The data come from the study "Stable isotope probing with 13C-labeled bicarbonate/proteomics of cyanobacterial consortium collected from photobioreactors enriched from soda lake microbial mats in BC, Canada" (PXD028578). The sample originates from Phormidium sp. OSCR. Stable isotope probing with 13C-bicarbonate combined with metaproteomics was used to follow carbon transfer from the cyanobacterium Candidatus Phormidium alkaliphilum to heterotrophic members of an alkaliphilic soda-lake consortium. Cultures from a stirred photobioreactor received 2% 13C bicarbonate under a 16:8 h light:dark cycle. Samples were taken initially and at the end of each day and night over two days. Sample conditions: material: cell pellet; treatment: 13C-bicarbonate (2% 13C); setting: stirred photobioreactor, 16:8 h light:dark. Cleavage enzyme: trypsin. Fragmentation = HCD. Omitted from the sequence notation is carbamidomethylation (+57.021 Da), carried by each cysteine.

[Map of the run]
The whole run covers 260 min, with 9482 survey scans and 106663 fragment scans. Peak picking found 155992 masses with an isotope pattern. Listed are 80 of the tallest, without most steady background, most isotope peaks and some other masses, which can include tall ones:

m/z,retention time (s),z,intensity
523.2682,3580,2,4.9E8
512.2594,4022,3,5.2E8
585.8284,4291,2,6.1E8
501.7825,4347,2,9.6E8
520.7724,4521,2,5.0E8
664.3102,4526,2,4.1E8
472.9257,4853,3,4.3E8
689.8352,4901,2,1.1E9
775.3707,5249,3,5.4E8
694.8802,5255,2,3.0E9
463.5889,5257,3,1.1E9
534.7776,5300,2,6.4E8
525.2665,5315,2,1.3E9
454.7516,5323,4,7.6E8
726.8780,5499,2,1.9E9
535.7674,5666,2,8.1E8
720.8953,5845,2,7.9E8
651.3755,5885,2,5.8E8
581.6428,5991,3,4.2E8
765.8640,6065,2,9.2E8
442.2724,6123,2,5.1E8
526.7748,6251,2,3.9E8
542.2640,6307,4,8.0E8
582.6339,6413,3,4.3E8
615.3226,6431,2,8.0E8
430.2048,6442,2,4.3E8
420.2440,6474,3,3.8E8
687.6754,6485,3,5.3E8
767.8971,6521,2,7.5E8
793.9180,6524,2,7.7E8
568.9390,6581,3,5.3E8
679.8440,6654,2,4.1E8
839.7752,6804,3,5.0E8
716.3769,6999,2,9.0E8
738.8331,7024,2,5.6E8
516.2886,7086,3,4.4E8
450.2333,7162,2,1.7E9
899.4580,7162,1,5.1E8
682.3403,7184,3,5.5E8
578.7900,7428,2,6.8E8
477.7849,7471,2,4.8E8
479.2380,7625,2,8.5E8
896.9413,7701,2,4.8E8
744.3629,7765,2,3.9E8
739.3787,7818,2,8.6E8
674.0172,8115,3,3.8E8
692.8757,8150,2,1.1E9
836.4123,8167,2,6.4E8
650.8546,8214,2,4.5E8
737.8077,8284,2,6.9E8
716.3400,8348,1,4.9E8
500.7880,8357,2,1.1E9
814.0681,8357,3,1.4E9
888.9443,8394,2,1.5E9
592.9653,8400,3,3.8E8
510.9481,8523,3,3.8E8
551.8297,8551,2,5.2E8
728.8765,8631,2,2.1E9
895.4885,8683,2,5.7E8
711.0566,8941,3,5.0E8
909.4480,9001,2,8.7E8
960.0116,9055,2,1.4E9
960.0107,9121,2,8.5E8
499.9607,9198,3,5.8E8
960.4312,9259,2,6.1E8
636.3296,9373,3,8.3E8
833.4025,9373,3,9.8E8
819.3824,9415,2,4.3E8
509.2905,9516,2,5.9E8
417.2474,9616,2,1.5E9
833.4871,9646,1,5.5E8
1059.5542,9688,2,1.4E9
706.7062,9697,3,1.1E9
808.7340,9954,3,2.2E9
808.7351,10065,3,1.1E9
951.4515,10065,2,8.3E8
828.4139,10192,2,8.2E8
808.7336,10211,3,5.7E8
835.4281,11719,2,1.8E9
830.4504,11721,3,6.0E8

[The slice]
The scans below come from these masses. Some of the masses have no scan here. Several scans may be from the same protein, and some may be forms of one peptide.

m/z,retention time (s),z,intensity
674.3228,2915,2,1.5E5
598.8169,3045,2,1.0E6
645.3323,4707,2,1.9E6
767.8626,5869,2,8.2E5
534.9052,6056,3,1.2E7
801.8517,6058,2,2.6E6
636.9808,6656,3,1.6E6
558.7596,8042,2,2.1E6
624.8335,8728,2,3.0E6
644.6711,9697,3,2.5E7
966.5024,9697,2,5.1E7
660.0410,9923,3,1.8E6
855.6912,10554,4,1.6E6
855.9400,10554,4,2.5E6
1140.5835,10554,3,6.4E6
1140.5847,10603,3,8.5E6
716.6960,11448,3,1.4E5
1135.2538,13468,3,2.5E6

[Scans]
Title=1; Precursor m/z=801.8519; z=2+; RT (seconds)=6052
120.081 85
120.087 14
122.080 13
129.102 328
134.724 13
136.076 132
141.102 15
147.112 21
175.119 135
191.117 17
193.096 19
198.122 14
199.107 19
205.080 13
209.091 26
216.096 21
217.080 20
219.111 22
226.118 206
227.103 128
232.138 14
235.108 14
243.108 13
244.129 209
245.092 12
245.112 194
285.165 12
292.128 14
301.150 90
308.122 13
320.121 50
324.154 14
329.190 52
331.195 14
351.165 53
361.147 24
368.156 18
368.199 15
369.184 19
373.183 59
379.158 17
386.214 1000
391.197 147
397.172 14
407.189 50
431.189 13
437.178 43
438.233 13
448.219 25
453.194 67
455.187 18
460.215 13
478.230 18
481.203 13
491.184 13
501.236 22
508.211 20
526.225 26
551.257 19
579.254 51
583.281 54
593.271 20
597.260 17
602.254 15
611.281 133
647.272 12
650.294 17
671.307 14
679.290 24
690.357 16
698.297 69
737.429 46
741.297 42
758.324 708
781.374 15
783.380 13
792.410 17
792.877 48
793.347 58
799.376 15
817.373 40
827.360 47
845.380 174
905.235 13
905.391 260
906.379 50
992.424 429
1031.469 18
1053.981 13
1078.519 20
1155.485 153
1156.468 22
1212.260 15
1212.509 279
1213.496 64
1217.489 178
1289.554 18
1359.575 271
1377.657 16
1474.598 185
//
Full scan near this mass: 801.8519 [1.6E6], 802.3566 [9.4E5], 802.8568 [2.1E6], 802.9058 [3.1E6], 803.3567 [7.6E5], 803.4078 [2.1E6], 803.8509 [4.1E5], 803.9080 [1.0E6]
Assignment: KDFGYSFPCDGPGR, high
Fragment annotation: y1 = 175.119 | y2 = 232.138 | y3 = 329.190 | y4 = 386.214 | y5 = 501.236 | y7 = 758.324 | y8 = 905.391 | y9 = 992.424 | y10 = 1155.485 | y11 = 1212.509 | y12 = 1359.575 | y13 = 1474.598 | b2 = 244.129 | b3 = 391.197 | b4 = 448.219 | b5 = 611.281 | b7 = 845.380 | b10 = 1217.489 | y4-NH3 = 369.184 | y7-NH3 = 741.297 | b2-H2O = 226.118 | b2-NH3 = 227.103 | b3-H2O = 373.183 | b4-NH3 = 431.189 | b5-H2O = 593.271 | internal SF = 235.108 | internal GYS = 308.122 | internal DFG = 320.121 | immonium F = 120.081 | immonium Y = 136.076

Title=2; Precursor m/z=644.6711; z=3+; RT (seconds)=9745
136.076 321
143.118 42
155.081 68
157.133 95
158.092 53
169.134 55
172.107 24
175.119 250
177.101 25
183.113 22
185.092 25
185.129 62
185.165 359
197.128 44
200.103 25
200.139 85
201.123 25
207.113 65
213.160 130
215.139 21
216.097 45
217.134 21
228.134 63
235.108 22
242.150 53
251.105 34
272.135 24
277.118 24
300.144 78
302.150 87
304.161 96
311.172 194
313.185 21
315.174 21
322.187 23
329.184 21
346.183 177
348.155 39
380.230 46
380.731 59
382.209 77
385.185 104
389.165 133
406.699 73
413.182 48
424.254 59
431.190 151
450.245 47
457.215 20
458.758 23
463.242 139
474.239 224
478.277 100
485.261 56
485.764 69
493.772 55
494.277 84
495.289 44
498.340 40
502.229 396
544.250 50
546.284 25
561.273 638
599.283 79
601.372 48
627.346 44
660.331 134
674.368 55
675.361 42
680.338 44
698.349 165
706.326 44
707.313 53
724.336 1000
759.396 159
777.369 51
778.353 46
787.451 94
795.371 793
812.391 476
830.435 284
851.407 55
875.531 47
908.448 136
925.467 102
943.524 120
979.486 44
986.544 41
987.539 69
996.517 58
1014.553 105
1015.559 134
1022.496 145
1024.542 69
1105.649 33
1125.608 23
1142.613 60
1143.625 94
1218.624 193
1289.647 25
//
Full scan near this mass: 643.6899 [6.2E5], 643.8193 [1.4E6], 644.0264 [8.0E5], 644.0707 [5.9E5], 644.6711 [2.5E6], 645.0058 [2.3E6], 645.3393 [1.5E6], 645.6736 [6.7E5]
Assignment: LVPGFEAPVNLAYSQGNR, high
Protein: Glutamine synthetase (Osc7112_5312, K9VQT7, Phormidium nigroviride)
Fragment annotation: y1 = 175.119 | y3 = 346.183 | y4 = 474.239 | y5 = 561.273 | y6 = 724.336 | y7 = 795.371 | y8 = 908.448 | y9 = 1022.496 | y11 = 1218.624 | y12 = 1289.647 | b2 = 213.160 | b10 = 1024.542 | y1-NH3 = 158.092 | y2-NH3 = 272.135 | y4-NH3 = 457.215 | y5-NH3 = 544.250 | y6-H2O = 706.326 | y6-NH3 = 707.313 | y7-H2O = 777.369 | y7-NH3 = 778.353 | y16-H2O 2+ = 851.407 | a2 = 185.165 | internal PG = 155.081 | internal LA-CO = 157.133 | internal VP-CO = 169.134 | internal LA = 185.129 | internal VP = 197.128 | internal NL-CO = 200.139 | internal AY-CO = 207.113 | internal SQ = 216.097 | internal NL = 228.134 | internal AY = 235.108 | internal FE = 277.118 | internal PGF = 302.150 | internal PVN = 311.172 | internal FEA = 348.155 | internal APVN = 382.209 | internal PVNL = 424.254 | internal PGFE = 431.190 | internal PVNLA = 495.289 | internal PGFEA = 502.229 | internal PGFEAP = 599.283 | immonium Y = 136.076

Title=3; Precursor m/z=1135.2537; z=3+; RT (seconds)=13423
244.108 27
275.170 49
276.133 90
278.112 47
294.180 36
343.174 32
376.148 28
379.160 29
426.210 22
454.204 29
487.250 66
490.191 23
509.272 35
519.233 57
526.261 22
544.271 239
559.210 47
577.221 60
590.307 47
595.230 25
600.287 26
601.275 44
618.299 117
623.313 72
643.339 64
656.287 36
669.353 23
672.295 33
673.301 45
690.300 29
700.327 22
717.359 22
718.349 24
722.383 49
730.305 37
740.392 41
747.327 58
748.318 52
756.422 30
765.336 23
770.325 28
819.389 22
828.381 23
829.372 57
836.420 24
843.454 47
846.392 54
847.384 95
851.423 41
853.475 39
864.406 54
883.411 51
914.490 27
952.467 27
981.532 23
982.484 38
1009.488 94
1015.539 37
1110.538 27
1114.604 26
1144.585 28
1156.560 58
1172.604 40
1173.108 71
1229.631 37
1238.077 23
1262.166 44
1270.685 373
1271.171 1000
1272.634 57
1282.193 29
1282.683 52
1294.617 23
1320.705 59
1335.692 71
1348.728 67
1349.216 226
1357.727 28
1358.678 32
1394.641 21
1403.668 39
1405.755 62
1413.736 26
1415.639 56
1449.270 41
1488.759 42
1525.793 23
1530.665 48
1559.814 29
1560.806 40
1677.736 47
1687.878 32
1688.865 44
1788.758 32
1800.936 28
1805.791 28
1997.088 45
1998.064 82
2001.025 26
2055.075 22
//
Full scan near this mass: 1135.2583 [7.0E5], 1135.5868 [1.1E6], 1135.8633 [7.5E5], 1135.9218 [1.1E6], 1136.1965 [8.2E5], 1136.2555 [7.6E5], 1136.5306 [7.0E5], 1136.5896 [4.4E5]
Assignment: ETYNSLGVPVGSTVQAIQAMKDVTASLVGPDAGK, high
Fragment annotation: y3 = 275.170 | y5 = 487.250 | y6 = 544.271 | y7 = 643.339 | y8 = 756.422 | y9 = 843.454 | y10 = 914.490 | y11 = 1015.539 | y12 = 1114.604 | y13 = 1229.631 | y14 = 1357.727 | y15 = 1488.759 | y16 = 1559.814 | y18 = 1800.936 | y24 2+ = 1172.604 | b5 = 595.230 | b7 = 765.336 | b8 = 864.406 | y6-H2O = 526.261 | y26-NH3 2+ = 1262.166 | b3-H2O = 376.148 | b4-H2O = 490.191 | b5-H2O = 577.221 | b6-H2O = 690.300 | b7-H2O = 747.327 | b7-NH3 = 748.318 | b8-H2O = 846.392 | b8-NH3 = 847.384 | b25-NH3 2+ = 1272.634 | internal TYN = 379.160 | y24 2+ 13C = 1173.108 | y16 13C = 1560.806

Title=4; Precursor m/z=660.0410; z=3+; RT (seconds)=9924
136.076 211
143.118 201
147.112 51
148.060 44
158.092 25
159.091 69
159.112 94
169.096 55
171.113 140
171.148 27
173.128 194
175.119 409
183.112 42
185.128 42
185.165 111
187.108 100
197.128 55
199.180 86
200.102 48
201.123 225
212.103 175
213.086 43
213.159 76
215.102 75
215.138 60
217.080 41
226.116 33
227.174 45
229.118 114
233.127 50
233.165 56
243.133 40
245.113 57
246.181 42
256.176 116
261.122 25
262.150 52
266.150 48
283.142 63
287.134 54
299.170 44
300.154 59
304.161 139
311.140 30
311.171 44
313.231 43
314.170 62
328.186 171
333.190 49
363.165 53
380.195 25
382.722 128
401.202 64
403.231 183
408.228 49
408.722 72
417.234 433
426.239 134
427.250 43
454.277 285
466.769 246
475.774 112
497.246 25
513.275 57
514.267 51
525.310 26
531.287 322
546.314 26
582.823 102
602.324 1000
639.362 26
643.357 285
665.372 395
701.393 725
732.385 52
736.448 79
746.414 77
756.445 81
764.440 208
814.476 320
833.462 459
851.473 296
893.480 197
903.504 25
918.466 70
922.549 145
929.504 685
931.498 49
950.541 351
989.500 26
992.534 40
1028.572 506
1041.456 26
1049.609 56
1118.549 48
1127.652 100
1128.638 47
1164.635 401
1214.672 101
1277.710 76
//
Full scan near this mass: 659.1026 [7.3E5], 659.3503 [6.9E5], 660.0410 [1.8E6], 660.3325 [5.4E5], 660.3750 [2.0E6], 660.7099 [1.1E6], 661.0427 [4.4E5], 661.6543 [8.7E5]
Assignment: RVPTPNVSVVDLVAQVER, high
Fragment annotation: y1 = 175.119 | y2 = 304.161 | y3 = 403.231 | y4 = 531.287 | y4 2+ = 266.150 | y5 = 602.324 | y6 = 701.393 | y7 = 814.476 | y8 = 929.504 | y9 = 1028.572 | y11 = 1214.672 | b2 = 256.176 | b4 = 454.277 | b6 = 665.372 | b6 2+ = 333.190 | b7 = 764.440 | b7 2+ = 382.722 | b8 = 851.473 | b8 2+ = 426.239 | b9 = 950.541 | b9 2+ = 475.774 | b10 = 1049.609 | b10 2+ = 525.310 | b11 = 1164.635 | b11 2+ = 582.823 | b12 = 1277.710 | b12 2+ = 639.362 | y1-NH3 = 158.092 | y2-NH3 = 287.134 | y4-H2O = 513.275 | b8-H2O = 833.462 | b8-H2O 2+ = 417.234 | b9-H2O 2+ = 466.769 | a7 = 736.448 | a9 = 922.549 | internal VA-CO = 143.118 | internal VS-CO = 159.112 | internal VS-H2O = 169.096 | internal VA = 171.113 | internal LV-CO = 185.165 | internal VS = 187.108 | internal VP = 197.128 | internal AQ = 200.102 | internal DL-CO = 201.123 | internal PN = 212.103 | internal LV = 213.159 | internal VD = 215.102 | internal DL = 229.118 | internal VAQ = 299.170 | internal PNV = 311.171 | internal VVD = 314.170 | internal VDL = 328.186 | internal SVVD = 401.202

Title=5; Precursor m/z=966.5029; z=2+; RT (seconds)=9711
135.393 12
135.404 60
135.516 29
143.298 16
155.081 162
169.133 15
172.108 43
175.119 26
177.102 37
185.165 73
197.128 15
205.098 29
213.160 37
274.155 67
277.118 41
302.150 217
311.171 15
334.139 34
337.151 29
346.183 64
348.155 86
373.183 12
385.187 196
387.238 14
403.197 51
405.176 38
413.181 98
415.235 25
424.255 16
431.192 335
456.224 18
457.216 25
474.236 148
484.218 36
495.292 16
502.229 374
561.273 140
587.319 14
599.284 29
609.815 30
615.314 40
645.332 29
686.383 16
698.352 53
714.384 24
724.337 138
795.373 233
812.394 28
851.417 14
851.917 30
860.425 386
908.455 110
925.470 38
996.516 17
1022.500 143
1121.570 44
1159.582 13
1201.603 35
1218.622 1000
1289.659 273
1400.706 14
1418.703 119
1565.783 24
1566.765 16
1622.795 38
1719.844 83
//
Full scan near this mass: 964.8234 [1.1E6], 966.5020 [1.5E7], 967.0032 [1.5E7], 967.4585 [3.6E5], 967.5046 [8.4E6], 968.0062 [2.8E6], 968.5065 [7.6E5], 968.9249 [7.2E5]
The same neutral mass as scan 2, at another charge. Recurring here: scan 2's y3, y5, y6, y7, y8, y9, y11 and y12.
Assignment: LVPGFEAPVNLAYSQGNR, high
Protein: Glutamine synthetase (Osc7112_5312, K9VQT7, Phormidium nigroviride)
Fragment annotation: y1 = 175.119 | y3 = 346.183 | y5 = 561.273 | y6 = 724.337 | y7 = 795.373 | y8 = 908.455 | y9 = 1022.500 | y10 = 1121.570 | y11 = 1218.622 | y11 2+ = 609.815 | y12 = 1289.659 | y12 2+ = 645.332 | y13 = 1418.703 | y14 = 1565.783 | y15 = 1622.795 | y16 = 1719.844 | y16 2+ = 860.425 | b2 = 213.160 | b7 = 714.384 | y4-NH3 = 457.216 | y11-NH3 = 1201.603 | y16-H2O 2+ = 851.417 | y16-NH3 2+ = 851.917 | a2 = 185.165 | a7 = 686.383 | internal PG = 155.081 | internal VP-CO = 169.133 | internal GF-CO = 177.102 | internal VP = 197.128 | internal GF = 205.098 | internal FE = 277.118 | internal PGF = 302.150 | internal PVN = 311.171 | internal GFE = 334.139 | internal FEA = 348.155 | internal GFEA = 405.176 | internal PVNL = 424.255 | internal PGFE = 431.192 | internal PVNLA = 495.292 | internal PGFEA = 502.229 | internal PGFEAP = 599.284

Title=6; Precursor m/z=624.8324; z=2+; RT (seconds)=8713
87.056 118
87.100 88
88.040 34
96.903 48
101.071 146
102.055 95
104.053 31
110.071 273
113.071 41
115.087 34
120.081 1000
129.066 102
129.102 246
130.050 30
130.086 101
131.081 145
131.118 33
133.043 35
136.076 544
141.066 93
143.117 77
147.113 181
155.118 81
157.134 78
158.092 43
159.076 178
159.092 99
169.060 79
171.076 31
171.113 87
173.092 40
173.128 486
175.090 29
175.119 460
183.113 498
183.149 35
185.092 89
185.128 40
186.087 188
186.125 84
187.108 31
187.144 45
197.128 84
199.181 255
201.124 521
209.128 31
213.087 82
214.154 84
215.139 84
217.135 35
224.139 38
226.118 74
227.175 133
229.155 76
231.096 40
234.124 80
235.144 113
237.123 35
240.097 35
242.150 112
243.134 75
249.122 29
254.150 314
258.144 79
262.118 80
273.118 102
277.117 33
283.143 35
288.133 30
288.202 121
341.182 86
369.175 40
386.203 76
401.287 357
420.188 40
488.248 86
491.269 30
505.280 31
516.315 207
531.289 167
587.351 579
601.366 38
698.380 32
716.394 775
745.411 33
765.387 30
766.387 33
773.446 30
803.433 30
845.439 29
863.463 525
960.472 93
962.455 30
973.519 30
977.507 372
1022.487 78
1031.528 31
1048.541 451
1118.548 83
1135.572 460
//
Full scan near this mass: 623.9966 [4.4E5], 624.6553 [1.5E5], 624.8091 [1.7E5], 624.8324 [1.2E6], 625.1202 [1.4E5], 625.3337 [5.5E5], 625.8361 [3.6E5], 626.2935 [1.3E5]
Assignment: ISANFEADLLR, high
Fragment annotation: y1 = 175.119 | y2 = 288.202 | y3 = 401.287 | y4 = 516.315 | y5 = 587.351 | y6 = 716.394 | y7 = 863.463 | y8 = 977.507 | y9 = 1048.541 | y10 = 1135.572 | b2 = 201.124 | b4 = 386.203 | y1-NH3 = 158.092 | y6-H2O = 698.380 | y8-NH3 = 960.472 | y10-NH3 = 1118.548 | b2-H2O = 183.113 | b3-H2O = 254.150 | b4-NH3 = 369.175 | a2 = 173.128 | internal SA-CO = 131.081 | internal SA-H2O = 141.066 | internal SA = 159.076 | internal AN = 186.087 | internal LL-CO = 199.181 | internal LL = 227.175 | internal NF-CO = 234.124 | internal FE-CO = 249.122 | internal NF = 262.118 | internal SAN = 273.118 | internal FE = 277.117 | internal SANF = 420.188 | immonium N = 87.056 | immonium D = 88.040 | immonium E = 102.055 | immonium F = 120.081

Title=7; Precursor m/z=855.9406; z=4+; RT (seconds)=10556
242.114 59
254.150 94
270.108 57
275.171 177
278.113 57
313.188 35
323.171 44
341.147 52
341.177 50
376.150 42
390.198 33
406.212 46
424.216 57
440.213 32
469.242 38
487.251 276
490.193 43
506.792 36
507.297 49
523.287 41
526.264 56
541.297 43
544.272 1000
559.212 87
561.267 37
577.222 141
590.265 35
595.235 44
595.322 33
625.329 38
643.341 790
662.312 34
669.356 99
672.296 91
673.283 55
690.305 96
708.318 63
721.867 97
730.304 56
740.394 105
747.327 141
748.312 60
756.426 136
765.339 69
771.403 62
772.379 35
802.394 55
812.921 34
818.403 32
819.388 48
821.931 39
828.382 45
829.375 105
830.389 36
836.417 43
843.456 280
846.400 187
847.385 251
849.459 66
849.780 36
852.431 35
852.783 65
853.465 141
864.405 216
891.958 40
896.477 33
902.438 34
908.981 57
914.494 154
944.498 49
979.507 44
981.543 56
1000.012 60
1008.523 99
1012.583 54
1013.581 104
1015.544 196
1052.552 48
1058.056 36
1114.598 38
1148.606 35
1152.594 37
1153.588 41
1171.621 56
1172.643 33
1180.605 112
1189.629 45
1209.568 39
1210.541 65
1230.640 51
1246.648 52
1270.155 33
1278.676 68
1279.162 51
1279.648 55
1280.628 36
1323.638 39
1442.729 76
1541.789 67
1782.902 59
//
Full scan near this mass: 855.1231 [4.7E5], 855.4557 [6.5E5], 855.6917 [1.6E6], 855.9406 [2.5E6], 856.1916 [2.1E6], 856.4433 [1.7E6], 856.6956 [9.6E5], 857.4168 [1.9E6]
Assignment: ETYNSLGVPVGSTVQAIQAM(+15.99)KDVTASLVGPDAGK via the M+1 peak, high
Fragment annotation: y3 = 275.171 | y4 = 390.198 | y5 = 487.251 | y6 = 544.272 | y7 = 643.341 | y8 = 756.426 | y9 = 843.456 | y10 = 914.494 | y11 = 1015.544 | y12 = 1114.598 | y17 2+ = 852.431 | y18 2+ = 908.981 | y19 2+ = 944.498 | y20 2+ = 1008.523 | y21 2+ = 1058.056 | y24 2+ = 1180.605 | y26 2+ = 1278.676 | y26 3+ = 852.783 | b5 = 595.235 | b6 = 708.318 | b7 = 765.339 | b8 = 864.405 | y5-H2O = 469.242 | y6-H2O = 526.264 | y7-H2O = 625.329 | y10-H2O = 896.477 | y20-NH3 2+ = 1000.012 | y24-CH4SO 2+ = 1148.606 | y26-NH3 2+ = 1270.155 | b3-H2O = 376.150 | b4-H2O = 490.193 | b5-H2O = 577.222 | b6-H2O = 690.305 | b7-H2O = 747.327 | b7-NH3 = 748.312 | b8-H2O = 846.400 | b8-NH3 = 847.385 | b25-NH3 2+ = 1280.628 | a8 = 836.417 | internal GVP = 254.150 | internal GPD = 270.108 | internal YN = 278.113 | internal QAI = 313.188 | internal GPDA = 341.147 | internal PVGSTV = 541.297

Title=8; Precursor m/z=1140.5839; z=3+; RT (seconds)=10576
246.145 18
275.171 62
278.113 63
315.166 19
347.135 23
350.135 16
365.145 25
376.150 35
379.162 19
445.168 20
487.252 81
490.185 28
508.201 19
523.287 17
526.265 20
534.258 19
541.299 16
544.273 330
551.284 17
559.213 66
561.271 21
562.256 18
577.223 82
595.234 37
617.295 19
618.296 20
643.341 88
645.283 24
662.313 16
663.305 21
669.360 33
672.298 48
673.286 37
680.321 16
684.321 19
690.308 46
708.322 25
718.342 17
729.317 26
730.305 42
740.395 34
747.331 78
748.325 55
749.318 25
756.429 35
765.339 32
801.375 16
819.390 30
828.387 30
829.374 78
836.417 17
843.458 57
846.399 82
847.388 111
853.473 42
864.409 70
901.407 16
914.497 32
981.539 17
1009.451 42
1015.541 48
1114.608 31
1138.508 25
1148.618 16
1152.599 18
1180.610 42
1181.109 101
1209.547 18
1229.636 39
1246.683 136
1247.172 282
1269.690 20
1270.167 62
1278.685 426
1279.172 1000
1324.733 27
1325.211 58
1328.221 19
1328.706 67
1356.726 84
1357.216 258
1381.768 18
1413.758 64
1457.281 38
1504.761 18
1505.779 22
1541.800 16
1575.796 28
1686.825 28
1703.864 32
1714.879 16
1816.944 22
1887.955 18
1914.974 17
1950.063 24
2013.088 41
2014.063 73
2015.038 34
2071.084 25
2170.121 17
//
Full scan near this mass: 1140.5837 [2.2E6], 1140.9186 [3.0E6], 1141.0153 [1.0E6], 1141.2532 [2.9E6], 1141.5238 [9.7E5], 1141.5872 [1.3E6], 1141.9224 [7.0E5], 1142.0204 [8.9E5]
Relative to scan 3, the neutral mass is about 15.99 Da heavier. Recurring here: scan 3's y6, y7, y8, y9, y10, y11, y12 and y13. Shifted by that mass, divided by the ion's charge: that scan's y15 to 1504.761, y16 to 1575.796, y18 to 1816.944, y24 2+ to 1180.610.
Assignment: ETYNSLGVPVGSTVQAIQAM(+15.99)KDVTASLVGPDAGK, high
Fragment annotation: y3 = 275.171 | y5 = 487.252 | y6 = 544.273 | y7 = 643.341 | y8 = 756.429 | y9 = 843.458 | y10 = 914.497 | y11 = 1015.541 | y12 = 1114.608 | y13 = 1229.636 | y15 = 1504.761 | y16 = 1575.796 | y17 = 1703.864 | y18 = 1816.944 | y24 2+ = 1180.610 | y26 2+ = 1278.685 | y27 2+ = 1328.221 | y28 2+ = 1356.726 | b4 = 508.201 | b5 = 595.234 | b6 = 708.322 | b7 = 765.339 | b8 = 864.409 | y6-H2O = 526.265 | y17-NH3 = 1686.825 | y24-CH4SO 2+ = 1148.618 | y26-NH3 2+ = 1270.167 | b3-H2O = 376.150 | b5-H2O = 577.223 | b6-H2O = 690.308 | b7-H2O = 747.331 | b7-NH3 = 748.325 | b8-H2O = 846.399 | b8-NH3 = 847.388 | a6 = 680.321 | a8 = 836.417 | internal YN = 278.113 | internal NSL = 315.166 | internal YNS-H2O = 347.135 | internal YNS = 365.145 | internal TYN = 379.162 | internal PVGSTV = 541.299 | y24 2+ 13C = 1181.109 | y28 2+ 13C = 1357.216

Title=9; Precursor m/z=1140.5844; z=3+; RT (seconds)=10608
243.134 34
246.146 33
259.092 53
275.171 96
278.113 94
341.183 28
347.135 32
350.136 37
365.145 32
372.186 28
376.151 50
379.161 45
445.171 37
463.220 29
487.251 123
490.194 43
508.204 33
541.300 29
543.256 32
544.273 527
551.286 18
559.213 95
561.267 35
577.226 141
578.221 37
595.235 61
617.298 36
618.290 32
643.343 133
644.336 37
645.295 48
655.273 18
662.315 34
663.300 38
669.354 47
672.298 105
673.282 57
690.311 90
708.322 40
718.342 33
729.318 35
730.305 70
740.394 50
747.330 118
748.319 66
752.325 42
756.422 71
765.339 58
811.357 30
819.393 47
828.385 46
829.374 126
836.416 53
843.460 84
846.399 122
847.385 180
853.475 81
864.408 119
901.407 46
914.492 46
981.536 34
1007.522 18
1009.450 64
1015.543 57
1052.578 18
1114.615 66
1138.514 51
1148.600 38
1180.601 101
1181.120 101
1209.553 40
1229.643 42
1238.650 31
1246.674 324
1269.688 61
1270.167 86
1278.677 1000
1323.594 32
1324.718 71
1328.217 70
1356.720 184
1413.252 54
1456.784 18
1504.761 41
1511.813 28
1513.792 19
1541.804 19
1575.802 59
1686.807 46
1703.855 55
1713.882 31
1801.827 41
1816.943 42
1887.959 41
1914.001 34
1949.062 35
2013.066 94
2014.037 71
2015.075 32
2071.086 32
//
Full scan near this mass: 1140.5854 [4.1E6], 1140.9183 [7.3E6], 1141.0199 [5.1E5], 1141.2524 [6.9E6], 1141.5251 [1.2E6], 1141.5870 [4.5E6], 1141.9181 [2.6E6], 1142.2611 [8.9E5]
Same precursor as scan 8. Recurring here: scan 8's y15, y16, y17, y18, y24 2+, y26 2+, y27 2+ and y28 2+.
Assignment: ETYNSLGVPVGSTVQAIQAM(+15.99)KDVTASLVGPDAGK, high
Fragment annotation: y3 = 275.171 | y5 = 487.251 | y6 = 544.273 | y7 = 643.343 | y8 = 756.422 | y9 = 843.460 | y10 = 914.492 | y11 = 1015.543 | y12 = 1114.615 | y13 = 1229.643 | y15 = 1504.761 | y16 = 1575.802 | y17 = 1703.855 | y18 = 1816.943 | y19 = 1887.959 | y24 2+ = 1180.601 | y26 2+ = 1278.677 | y27 2+ = 1328.217 | y28 2+ = 1356.720 | y29 2+ = 1413.252 | y30 2+ = 1456.784 | y31 2+ = 1513.792 | b4 = 508.204 | b5 = 595.235 | b6 = 708.322 | b7 = 765.339 | b8 = 864.408 | y4-H2O = 372.186 | y16-CH4SO = 1511.813 | y17-NH3 = 1686.807 | y26-CH4SO 2+ = 1246.674 | y26-H2O 2+ = 1269.688 | y26-NH3 2+ = 1270.167 | y28-CH4SO 2+ = 1324.718 | b3-H2O = 376.151 | b4-H2O = 490.194 | b5-H2O = 577.226 | b5-NH3 = 578.221 | b6-H2O = 690.311 | b7-H2O = 747.330 | b7-NH3 = 748.319 | b8-H2O = 846.399 | b8-NH3 = 847.385 | a8 = 836.416 | internal YN = 278.113 | internal PVGS = 341.183 | internal YNS-H2O = 347.135 | internal YNS = 365.145 | internal TYN = 379.161 | internal PVGSTV = 541.300

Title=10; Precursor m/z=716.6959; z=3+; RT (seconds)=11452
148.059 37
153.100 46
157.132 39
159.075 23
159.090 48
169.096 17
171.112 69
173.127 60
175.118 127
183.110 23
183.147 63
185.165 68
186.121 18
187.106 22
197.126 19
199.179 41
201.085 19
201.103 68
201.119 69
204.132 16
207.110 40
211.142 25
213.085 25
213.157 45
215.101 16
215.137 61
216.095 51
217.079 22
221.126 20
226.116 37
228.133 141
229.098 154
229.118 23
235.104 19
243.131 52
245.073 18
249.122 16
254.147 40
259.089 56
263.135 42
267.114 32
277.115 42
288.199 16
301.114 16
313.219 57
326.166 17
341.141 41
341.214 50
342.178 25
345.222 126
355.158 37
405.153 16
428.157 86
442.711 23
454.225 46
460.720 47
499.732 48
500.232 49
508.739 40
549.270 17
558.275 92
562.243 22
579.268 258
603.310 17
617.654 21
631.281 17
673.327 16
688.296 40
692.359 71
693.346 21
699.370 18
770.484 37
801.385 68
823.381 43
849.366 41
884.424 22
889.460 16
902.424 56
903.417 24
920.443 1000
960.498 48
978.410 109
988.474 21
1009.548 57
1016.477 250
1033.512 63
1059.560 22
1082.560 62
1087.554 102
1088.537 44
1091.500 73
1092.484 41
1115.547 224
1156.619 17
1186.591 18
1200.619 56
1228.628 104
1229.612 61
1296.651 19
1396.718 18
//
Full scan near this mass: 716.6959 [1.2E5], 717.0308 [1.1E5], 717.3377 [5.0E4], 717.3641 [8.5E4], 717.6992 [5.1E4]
Assignment: VRDEMGLTNVIPMIPFCR, high
Protein: Phosphoenolpyruvate synthase (Osc7112_4473, K9VLE5, Phormidium nigroviride)
Fragment annotation: y1 = 175.118 | y4 = 579.268 | y5 = 692.359 | y6 = 823.381 | y7 = 920.443 | y7 2+ = 460.720 | y8 = 1033.512 | y15 2+ = 889.460 | b5 = 631.281 | b6 = 688.296 | b7 = 801.385 | b8 = 902.424 | b9 = 1016.477 | b9 2+ = 508.739 | b10 = 1115.547 | b10 2+ = 558.275 | b11 = 1228.628 | y4-NH3 = 562.243 | y7-NH3 = 903.417 | y10-NH3 = 1229.612 | b8-H2O = 884.424 | b8-H2O 2+ = 442.711 | b9-H2O 2+ = 499.732 | b9-NH3 2+ = 500.232 | b10-H2O 2+ = 549.270 | a9 = 988.474 | a10 = 1087.554 | internal GL = 171.112 | internal IP-CO = 183.147 | internal VI-CO = 185.165 | internal LT-H2O = 197.126 | internal PM-CO = 201.103 | internal IP = 211.142 | internal VI = 213.157 | internal LT = 215.137 | internal TN = 216.095 | internal DE-CO = 217.079 | internal PM = 229.098 | internal DE = 245.073 | internal PFC = 405.153

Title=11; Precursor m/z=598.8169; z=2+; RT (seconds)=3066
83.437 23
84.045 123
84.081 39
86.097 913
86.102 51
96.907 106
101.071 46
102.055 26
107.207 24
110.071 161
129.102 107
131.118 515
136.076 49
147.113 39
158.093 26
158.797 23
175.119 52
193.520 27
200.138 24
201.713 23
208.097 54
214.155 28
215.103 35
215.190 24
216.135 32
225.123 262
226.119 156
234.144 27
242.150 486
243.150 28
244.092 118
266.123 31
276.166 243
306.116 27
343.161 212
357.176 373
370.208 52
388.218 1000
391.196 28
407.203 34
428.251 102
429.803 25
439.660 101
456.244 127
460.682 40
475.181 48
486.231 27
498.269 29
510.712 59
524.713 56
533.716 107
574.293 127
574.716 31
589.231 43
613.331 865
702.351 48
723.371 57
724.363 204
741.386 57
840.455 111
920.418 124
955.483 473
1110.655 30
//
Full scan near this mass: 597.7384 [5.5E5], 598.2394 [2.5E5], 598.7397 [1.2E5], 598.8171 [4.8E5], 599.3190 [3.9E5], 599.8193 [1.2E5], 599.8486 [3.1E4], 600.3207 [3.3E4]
Assignment: LQDVQPQPGSK, high
Fragment annotation: y1 = 147.113 | y2 = 234.144 | y4 = 388.218 | y6 = 613.331 | y7 = 741.386 | y8 = 840.455 | y9 = 955.483 | b2 = 242.150 | b3 = 357.176 | b4 = 456.244 | y1-H2O = 129.102 | y2-H2O = 216.135 | y4-H2O = 370.208 | y5-H2O = 498.269 | y7-H2O = 723.371 | y7-NH3 = 724.363 | b2-NH3 = 225.123 | a2 = 214.155 | a4 = 428.251 | internal DV = 215.103 | internal QP = 226.119 | internal QD = 244.092 | internal QDV = 343.161 | immonium Q-NH3 = 84.045 | immonium K-NH3 = 84.081 | immonium L/I = 86.097 | immonium Q = 101.071

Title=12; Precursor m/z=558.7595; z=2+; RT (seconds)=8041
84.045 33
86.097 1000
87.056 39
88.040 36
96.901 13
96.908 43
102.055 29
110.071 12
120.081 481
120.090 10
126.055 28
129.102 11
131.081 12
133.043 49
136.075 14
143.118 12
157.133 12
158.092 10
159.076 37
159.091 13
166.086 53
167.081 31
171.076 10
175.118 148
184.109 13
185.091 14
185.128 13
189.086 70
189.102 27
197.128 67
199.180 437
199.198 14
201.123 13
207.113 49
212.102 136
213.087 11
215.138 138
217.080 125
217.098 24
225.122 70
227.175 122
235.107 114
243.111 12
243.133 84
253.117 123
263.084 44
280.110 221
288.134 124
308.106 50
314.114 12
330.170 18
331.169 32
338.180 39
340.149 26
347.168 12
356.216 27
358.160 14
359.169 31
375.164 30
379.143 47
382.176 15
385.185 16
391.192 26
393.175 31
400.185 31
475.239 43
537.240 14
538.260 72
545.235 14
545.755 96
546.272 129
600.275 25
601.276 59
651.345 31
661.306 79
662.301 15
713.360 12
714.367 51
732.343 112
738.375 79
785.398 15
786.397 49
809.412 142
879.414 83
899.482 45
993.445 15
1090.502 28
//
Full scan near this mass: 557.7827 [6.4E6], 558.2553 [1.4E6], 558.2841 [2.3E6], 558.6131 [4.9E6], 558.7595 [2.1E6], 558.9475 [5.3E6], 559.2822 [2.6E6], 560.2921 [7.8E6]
Assignment: CFASIFTDR, fairly high / CFASLFTDR, very low
I/L variants: identical fragment masses.
Protein: Phosphoenolpyruvate synthase (Osc7112_4473, K9VLE5, Phormidium nigroviride)
Fragment annotation under the best match: y1 = 175.118 | y3 = 391.192 | y4 = 538.260 | y5 = 651.345 | y6 = 738.375 | y7 = 809.412 | b2 = 308.106 | b3 = 379.143 | y1-NH3 = 158.092 | a1 = 133.043 | a2 = 280.110 | internal AS-CO = 131.081 | internal AS = 159.076 | internal TD-CO = 189.086 | internal SI = 201.123 | internal TD = 217.080 | immonium L/I = 86.097 | immonium D = 88.040 | immonium F = 120.081
Further peaks fit a co-eluting peptide: IIELDPNFADAHYR (3+), giving b2 = 227.175 | y2 = 338.180 | b3 = 356.216 | y3 = 475.239 | y5 = 661.306 | y6 = 732.343 | y7 = 879.414 | y8 = 993.445 | y9 = 1090.502

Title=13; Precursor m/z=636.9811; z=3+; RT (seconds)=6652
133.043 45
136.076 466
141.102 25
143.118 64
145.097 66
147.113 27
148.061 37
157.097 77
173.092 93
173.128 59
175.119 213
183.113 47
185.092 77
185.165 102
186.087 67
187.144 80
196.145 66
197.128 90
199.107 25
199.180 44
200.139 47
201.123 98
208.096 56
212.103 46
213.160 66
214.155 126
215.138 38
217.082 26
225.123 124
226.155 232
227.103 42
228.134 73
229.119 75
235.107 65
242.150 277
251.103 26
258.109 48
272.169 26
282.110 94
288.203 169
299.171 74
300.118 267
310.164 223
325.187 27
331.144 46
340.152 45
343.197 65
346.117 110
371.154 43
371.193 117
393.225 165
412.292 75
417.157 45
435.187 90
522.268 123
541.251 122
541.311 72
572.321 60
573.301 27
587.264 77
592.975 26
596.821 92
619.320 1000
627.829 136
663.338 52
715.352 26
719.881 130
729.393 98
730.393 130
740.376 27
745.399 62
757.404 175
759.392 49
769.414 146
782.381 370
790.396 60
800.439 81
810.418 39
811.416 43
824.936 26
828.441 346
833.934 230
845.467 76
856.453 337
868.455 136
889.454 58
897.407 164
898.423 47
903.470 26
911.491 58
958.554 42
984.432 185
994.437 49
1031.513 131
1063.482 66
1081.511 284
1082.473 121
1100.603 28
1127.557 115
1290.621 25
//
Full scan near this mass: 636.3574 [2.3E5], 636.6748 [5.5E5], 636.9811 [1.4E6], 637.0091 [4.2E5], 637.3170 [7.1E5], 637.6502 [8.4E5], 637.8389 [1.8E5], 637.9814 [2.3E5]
Assignment: KIGICGQAPSDYPEFAR, high
Protein: Phosphoenolpyruvate synthase (Osc7112_4473, K9VLE5, Phormidium nigroviride)
Fragment annotation: y1 = 175.119 | y3 = 393.225 | y4 = 522.268 | y5 = 619.320 | y5 2+ = 310.164 | y6 = 782.381 | y7 = 897.407 | y8 = 984.432 | y9 2+ = 541.251 | b4 = 412.292 | b5 = 572.321 | b7 = 757.404 | b8 = 828.441 | b11 = 1127.557 | b12 = 1290.621 | y9-H2O = 1063.482 | b3-H2O 2+ = 141.102 | b7-NH3 = 740.376 | b8-NH3 = 811.416 | internal PS-CO = 157.097 | internal PS = 185.092 | internal GQ = 186.087 | internal PE-CO = 199.107 | internal PE = 227.103 | internal PSD-H2O = 282.110 | internal PSD = 300.118 | internal GIC = 331.144 | internal CGQ = 346.117 | internal APSD = 371.154 | internal CGQA = 417.157 | immonium C(cam) = 133.043 | immonium Y = 136.076

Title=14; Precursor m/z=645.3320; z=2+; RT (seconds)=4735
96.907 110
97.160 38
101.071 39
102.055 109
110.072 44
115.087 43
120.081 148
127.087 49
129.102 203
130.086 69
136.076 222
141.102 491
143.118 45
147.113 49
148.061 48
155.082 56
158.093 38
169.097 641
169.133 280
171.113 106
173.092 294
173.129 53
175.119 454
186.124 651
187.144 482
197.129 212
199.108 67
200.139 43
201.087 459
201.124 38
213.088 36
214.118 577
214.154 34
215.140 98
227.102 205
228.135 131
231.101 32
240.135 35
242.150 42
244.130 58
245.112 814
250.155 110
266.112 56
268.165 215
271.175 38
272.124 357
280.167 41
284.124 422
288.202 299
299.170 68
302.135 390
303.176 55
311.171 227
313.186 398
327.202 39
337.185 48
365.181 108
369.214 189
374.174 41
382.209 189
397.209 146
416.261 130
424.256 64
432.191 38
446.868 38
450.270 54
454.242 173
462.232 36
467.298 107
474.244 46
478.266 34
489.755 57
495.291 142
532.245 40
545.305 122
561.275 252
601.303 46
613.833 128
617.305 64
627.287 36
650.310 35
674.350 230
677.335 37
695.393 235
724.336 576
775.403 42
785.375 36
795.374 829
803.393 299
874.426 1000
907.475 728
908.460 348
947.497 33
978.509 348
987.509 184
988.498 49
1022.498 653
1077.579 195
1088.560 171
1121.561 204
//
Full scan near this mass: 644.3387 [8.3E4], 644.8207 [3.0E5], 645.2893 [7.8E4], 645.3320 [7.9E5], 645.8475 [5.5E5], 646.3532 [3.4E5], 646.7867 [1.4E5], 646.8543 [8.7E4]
Compared with scan 5, this peptide measures about 642.34 Da lighter. Shared peaks include that scan's y1, y5, y6, y7, y8, y9 and y10.
Assignment: APVNLAYSQGNR, high
Protein: Glutamine synthetase (Osc7112_5312, K9VQT7, Phormidium nigroviride)
Fragment annotation: y1 = 175.119 | y4 = 474.244 | y5 = 561.275 | y6 = 724.336 | y7 = 795.374 | y8 = 908.460 | y9 = 1022.498 | y10 = 1121.561 | b2 = 169.097 | b3 = 268.165 | b4 = 382.209 | b5 = 495.291 | y1-NH3 = 158.093 | y11-NH3 2+ = 601.303 | b3-H2O = 250.155 | b4-NH3 = 365.181 | b5-NH3 = 478.266 | a2 = 141.102 | a5 = 467.298 | internal NLA = 299.170 | internal PVN = 311.171 | internal VNL = 327.202 | internal PVNL = 424.256 | internal NLAY = 462.232 | immonium Q = 101.071 | immonium Y = 136.076

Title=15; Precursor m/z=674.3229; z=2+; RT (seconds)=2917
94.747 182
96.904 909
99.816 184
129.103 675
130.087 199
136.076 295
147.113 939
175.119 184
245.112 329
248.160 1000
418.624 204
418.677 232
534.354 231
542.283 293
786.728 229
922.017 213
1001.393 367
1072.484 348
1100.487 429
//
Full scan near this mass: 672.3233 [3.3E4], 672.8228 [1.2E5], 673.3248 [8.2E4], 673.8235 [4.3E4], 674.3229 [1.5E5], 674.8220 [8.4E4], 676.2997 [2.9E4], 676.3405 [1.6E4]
Assignment: no reliable match

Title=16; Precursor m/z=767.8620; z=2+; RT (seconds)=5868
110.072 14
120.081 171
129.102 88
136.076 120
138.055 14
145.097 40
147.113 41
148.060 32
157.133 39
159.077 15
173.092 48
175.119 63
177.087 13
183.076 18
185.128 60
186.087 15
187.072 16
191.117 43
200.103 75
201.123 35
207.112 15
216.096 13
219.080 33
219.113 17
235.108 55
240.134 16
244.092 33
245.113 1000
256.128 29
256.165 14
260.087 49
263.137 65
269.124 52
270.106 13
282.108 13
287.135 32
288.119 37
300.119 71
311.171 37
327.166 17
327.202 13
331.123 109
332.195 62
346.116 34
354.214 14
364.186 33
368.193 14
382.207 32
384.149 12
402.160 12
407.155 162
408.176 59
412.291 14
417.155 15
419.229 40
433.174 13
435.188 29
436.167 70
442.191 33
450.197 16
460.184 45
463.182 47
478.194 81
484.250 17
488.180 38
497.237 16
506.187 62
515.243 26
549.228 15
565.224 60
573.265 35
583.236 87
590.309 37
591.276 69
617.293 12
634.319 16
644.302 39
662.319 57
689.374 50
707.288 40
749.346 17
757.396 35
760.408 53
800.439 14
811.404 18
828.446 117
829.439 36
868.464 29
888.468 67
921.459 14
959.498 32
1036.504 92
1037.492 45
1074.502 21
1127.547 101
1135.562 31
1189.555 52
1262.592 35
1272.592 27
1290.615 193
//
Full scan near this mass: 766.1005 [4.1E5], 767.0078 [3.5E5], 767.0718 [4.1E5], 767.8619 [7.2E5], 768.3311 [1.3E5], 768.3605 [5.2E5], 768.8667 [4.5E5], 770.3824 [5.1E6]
Relative to scan 13, the neutral mass is about 374.21 Da lighter. Recurring here: that scan's b4, b7, b8, b11 and b12. Shifted by that mass: that scan's y4 to 148.060 (y1 here), y5 to 245.113 (y2 here), y6 to 408.176 (y3 here).
Assignment: KIGICGQAPSDYPE, medium
Protein: Phosphoenolpyruvate synthase (Osc7112_4473, K9VLE5, Phormidium nigroviride), if the peptide is right
Fragment annotation: y1 = 148.060 | y2 = 245.113 | y3 = 408.176 | y6 = 707.288 | b4 = 412.291 | b7 = 757.396 | b8 = 828.446 | b11 = 1127.547 | b12 = 1290.615 | b12-H2O = 1272.592 | a8 = 800.439 | internal APS = 256.128 | internal PSD-H2O = 282.108 | internal PSD = 300.119 | internal CGQ = 346.116 | internal CGQA = 417.155 | internal PSDY = 463.182 | immonium Y = 136.076

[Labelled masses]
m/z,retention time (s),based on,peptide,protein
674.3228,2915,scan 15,unlabelled,-
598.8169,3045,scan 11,LQDVQPQPGSK,-
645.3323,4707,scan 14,APVNLAYSQGNR,Glutamine synthetase (K9VQT7)
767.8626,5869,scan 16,KIGICGQAPSDYPE (uncertain),"Phosphoenolpyruvate synthase (K9VLE5), if the peptide is right"
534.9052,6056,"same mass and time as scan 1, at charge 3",KDFGYSFPCDGPGR,-
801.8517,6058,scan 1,KDFGYSFPCDGPGR,-
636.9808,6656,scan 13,KIGICGQAPSDYPEFAR,Phosphoenolpyruvate synthase (K9VLE5)
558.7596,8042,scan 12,CFASIFTDR,Phosphoenolpyruvate synthase (K9VLE5)
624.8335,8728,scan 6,ISANFEADLLR,-
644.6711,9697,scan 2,LVPGFEAPVNLAYSQGNR,Glutamine synthetase (K9VQT7)
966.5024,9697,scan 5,LVPGFEAPVNLAYSQGNR,Glutamine synthetase (K9VQT7)
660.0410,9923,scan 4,RVPTPNVSVVDLVAQVER,-
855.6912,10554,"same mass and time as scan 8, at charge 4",ETYNSLGVPVGSTVQAIQAM(+15.99)KDVTASLVGPDAGK,-
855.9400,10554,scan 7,ETYNSLGVPVGSTVQAIQAM(+15.99)KDVTASLVGPDAGK via the M+1 peak,-
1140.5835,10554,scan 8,ETYNSLGVPVGSTVQAIQAM(+15.99)KDVTASLVGPDAGK,-
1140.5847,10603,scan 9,ETYNSLGVPVGSTVQAIQAM(+15.99)KDVTASLVGPDAGK,-
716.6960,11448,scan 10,VRDEMGLTNVIPMIPFCR,Phosphoenolpyruvate synthase (K9VLE5)
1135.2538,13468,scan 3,ETYNSLGVPVGSTVQAIQAMKDVTASLVGPDAGK,-

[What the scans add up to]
- Scans 2, 5 and 14: 2 peptides of Glutamine synthetase (Osc7112_5312, K9VQT7, Phormidium nigroviride). These scans cover residues 325-342 of its 473 residues.
- Scans 10, 12 and 13: 3 peptides of Phosphoenolpyruvate synthase (Osc7112_4473, K9VLE5, Phormidium nigroviride). These scans cover residues 175-183, 651-668 and 766-782 of its 825 residues. Scan 16 may belong here too.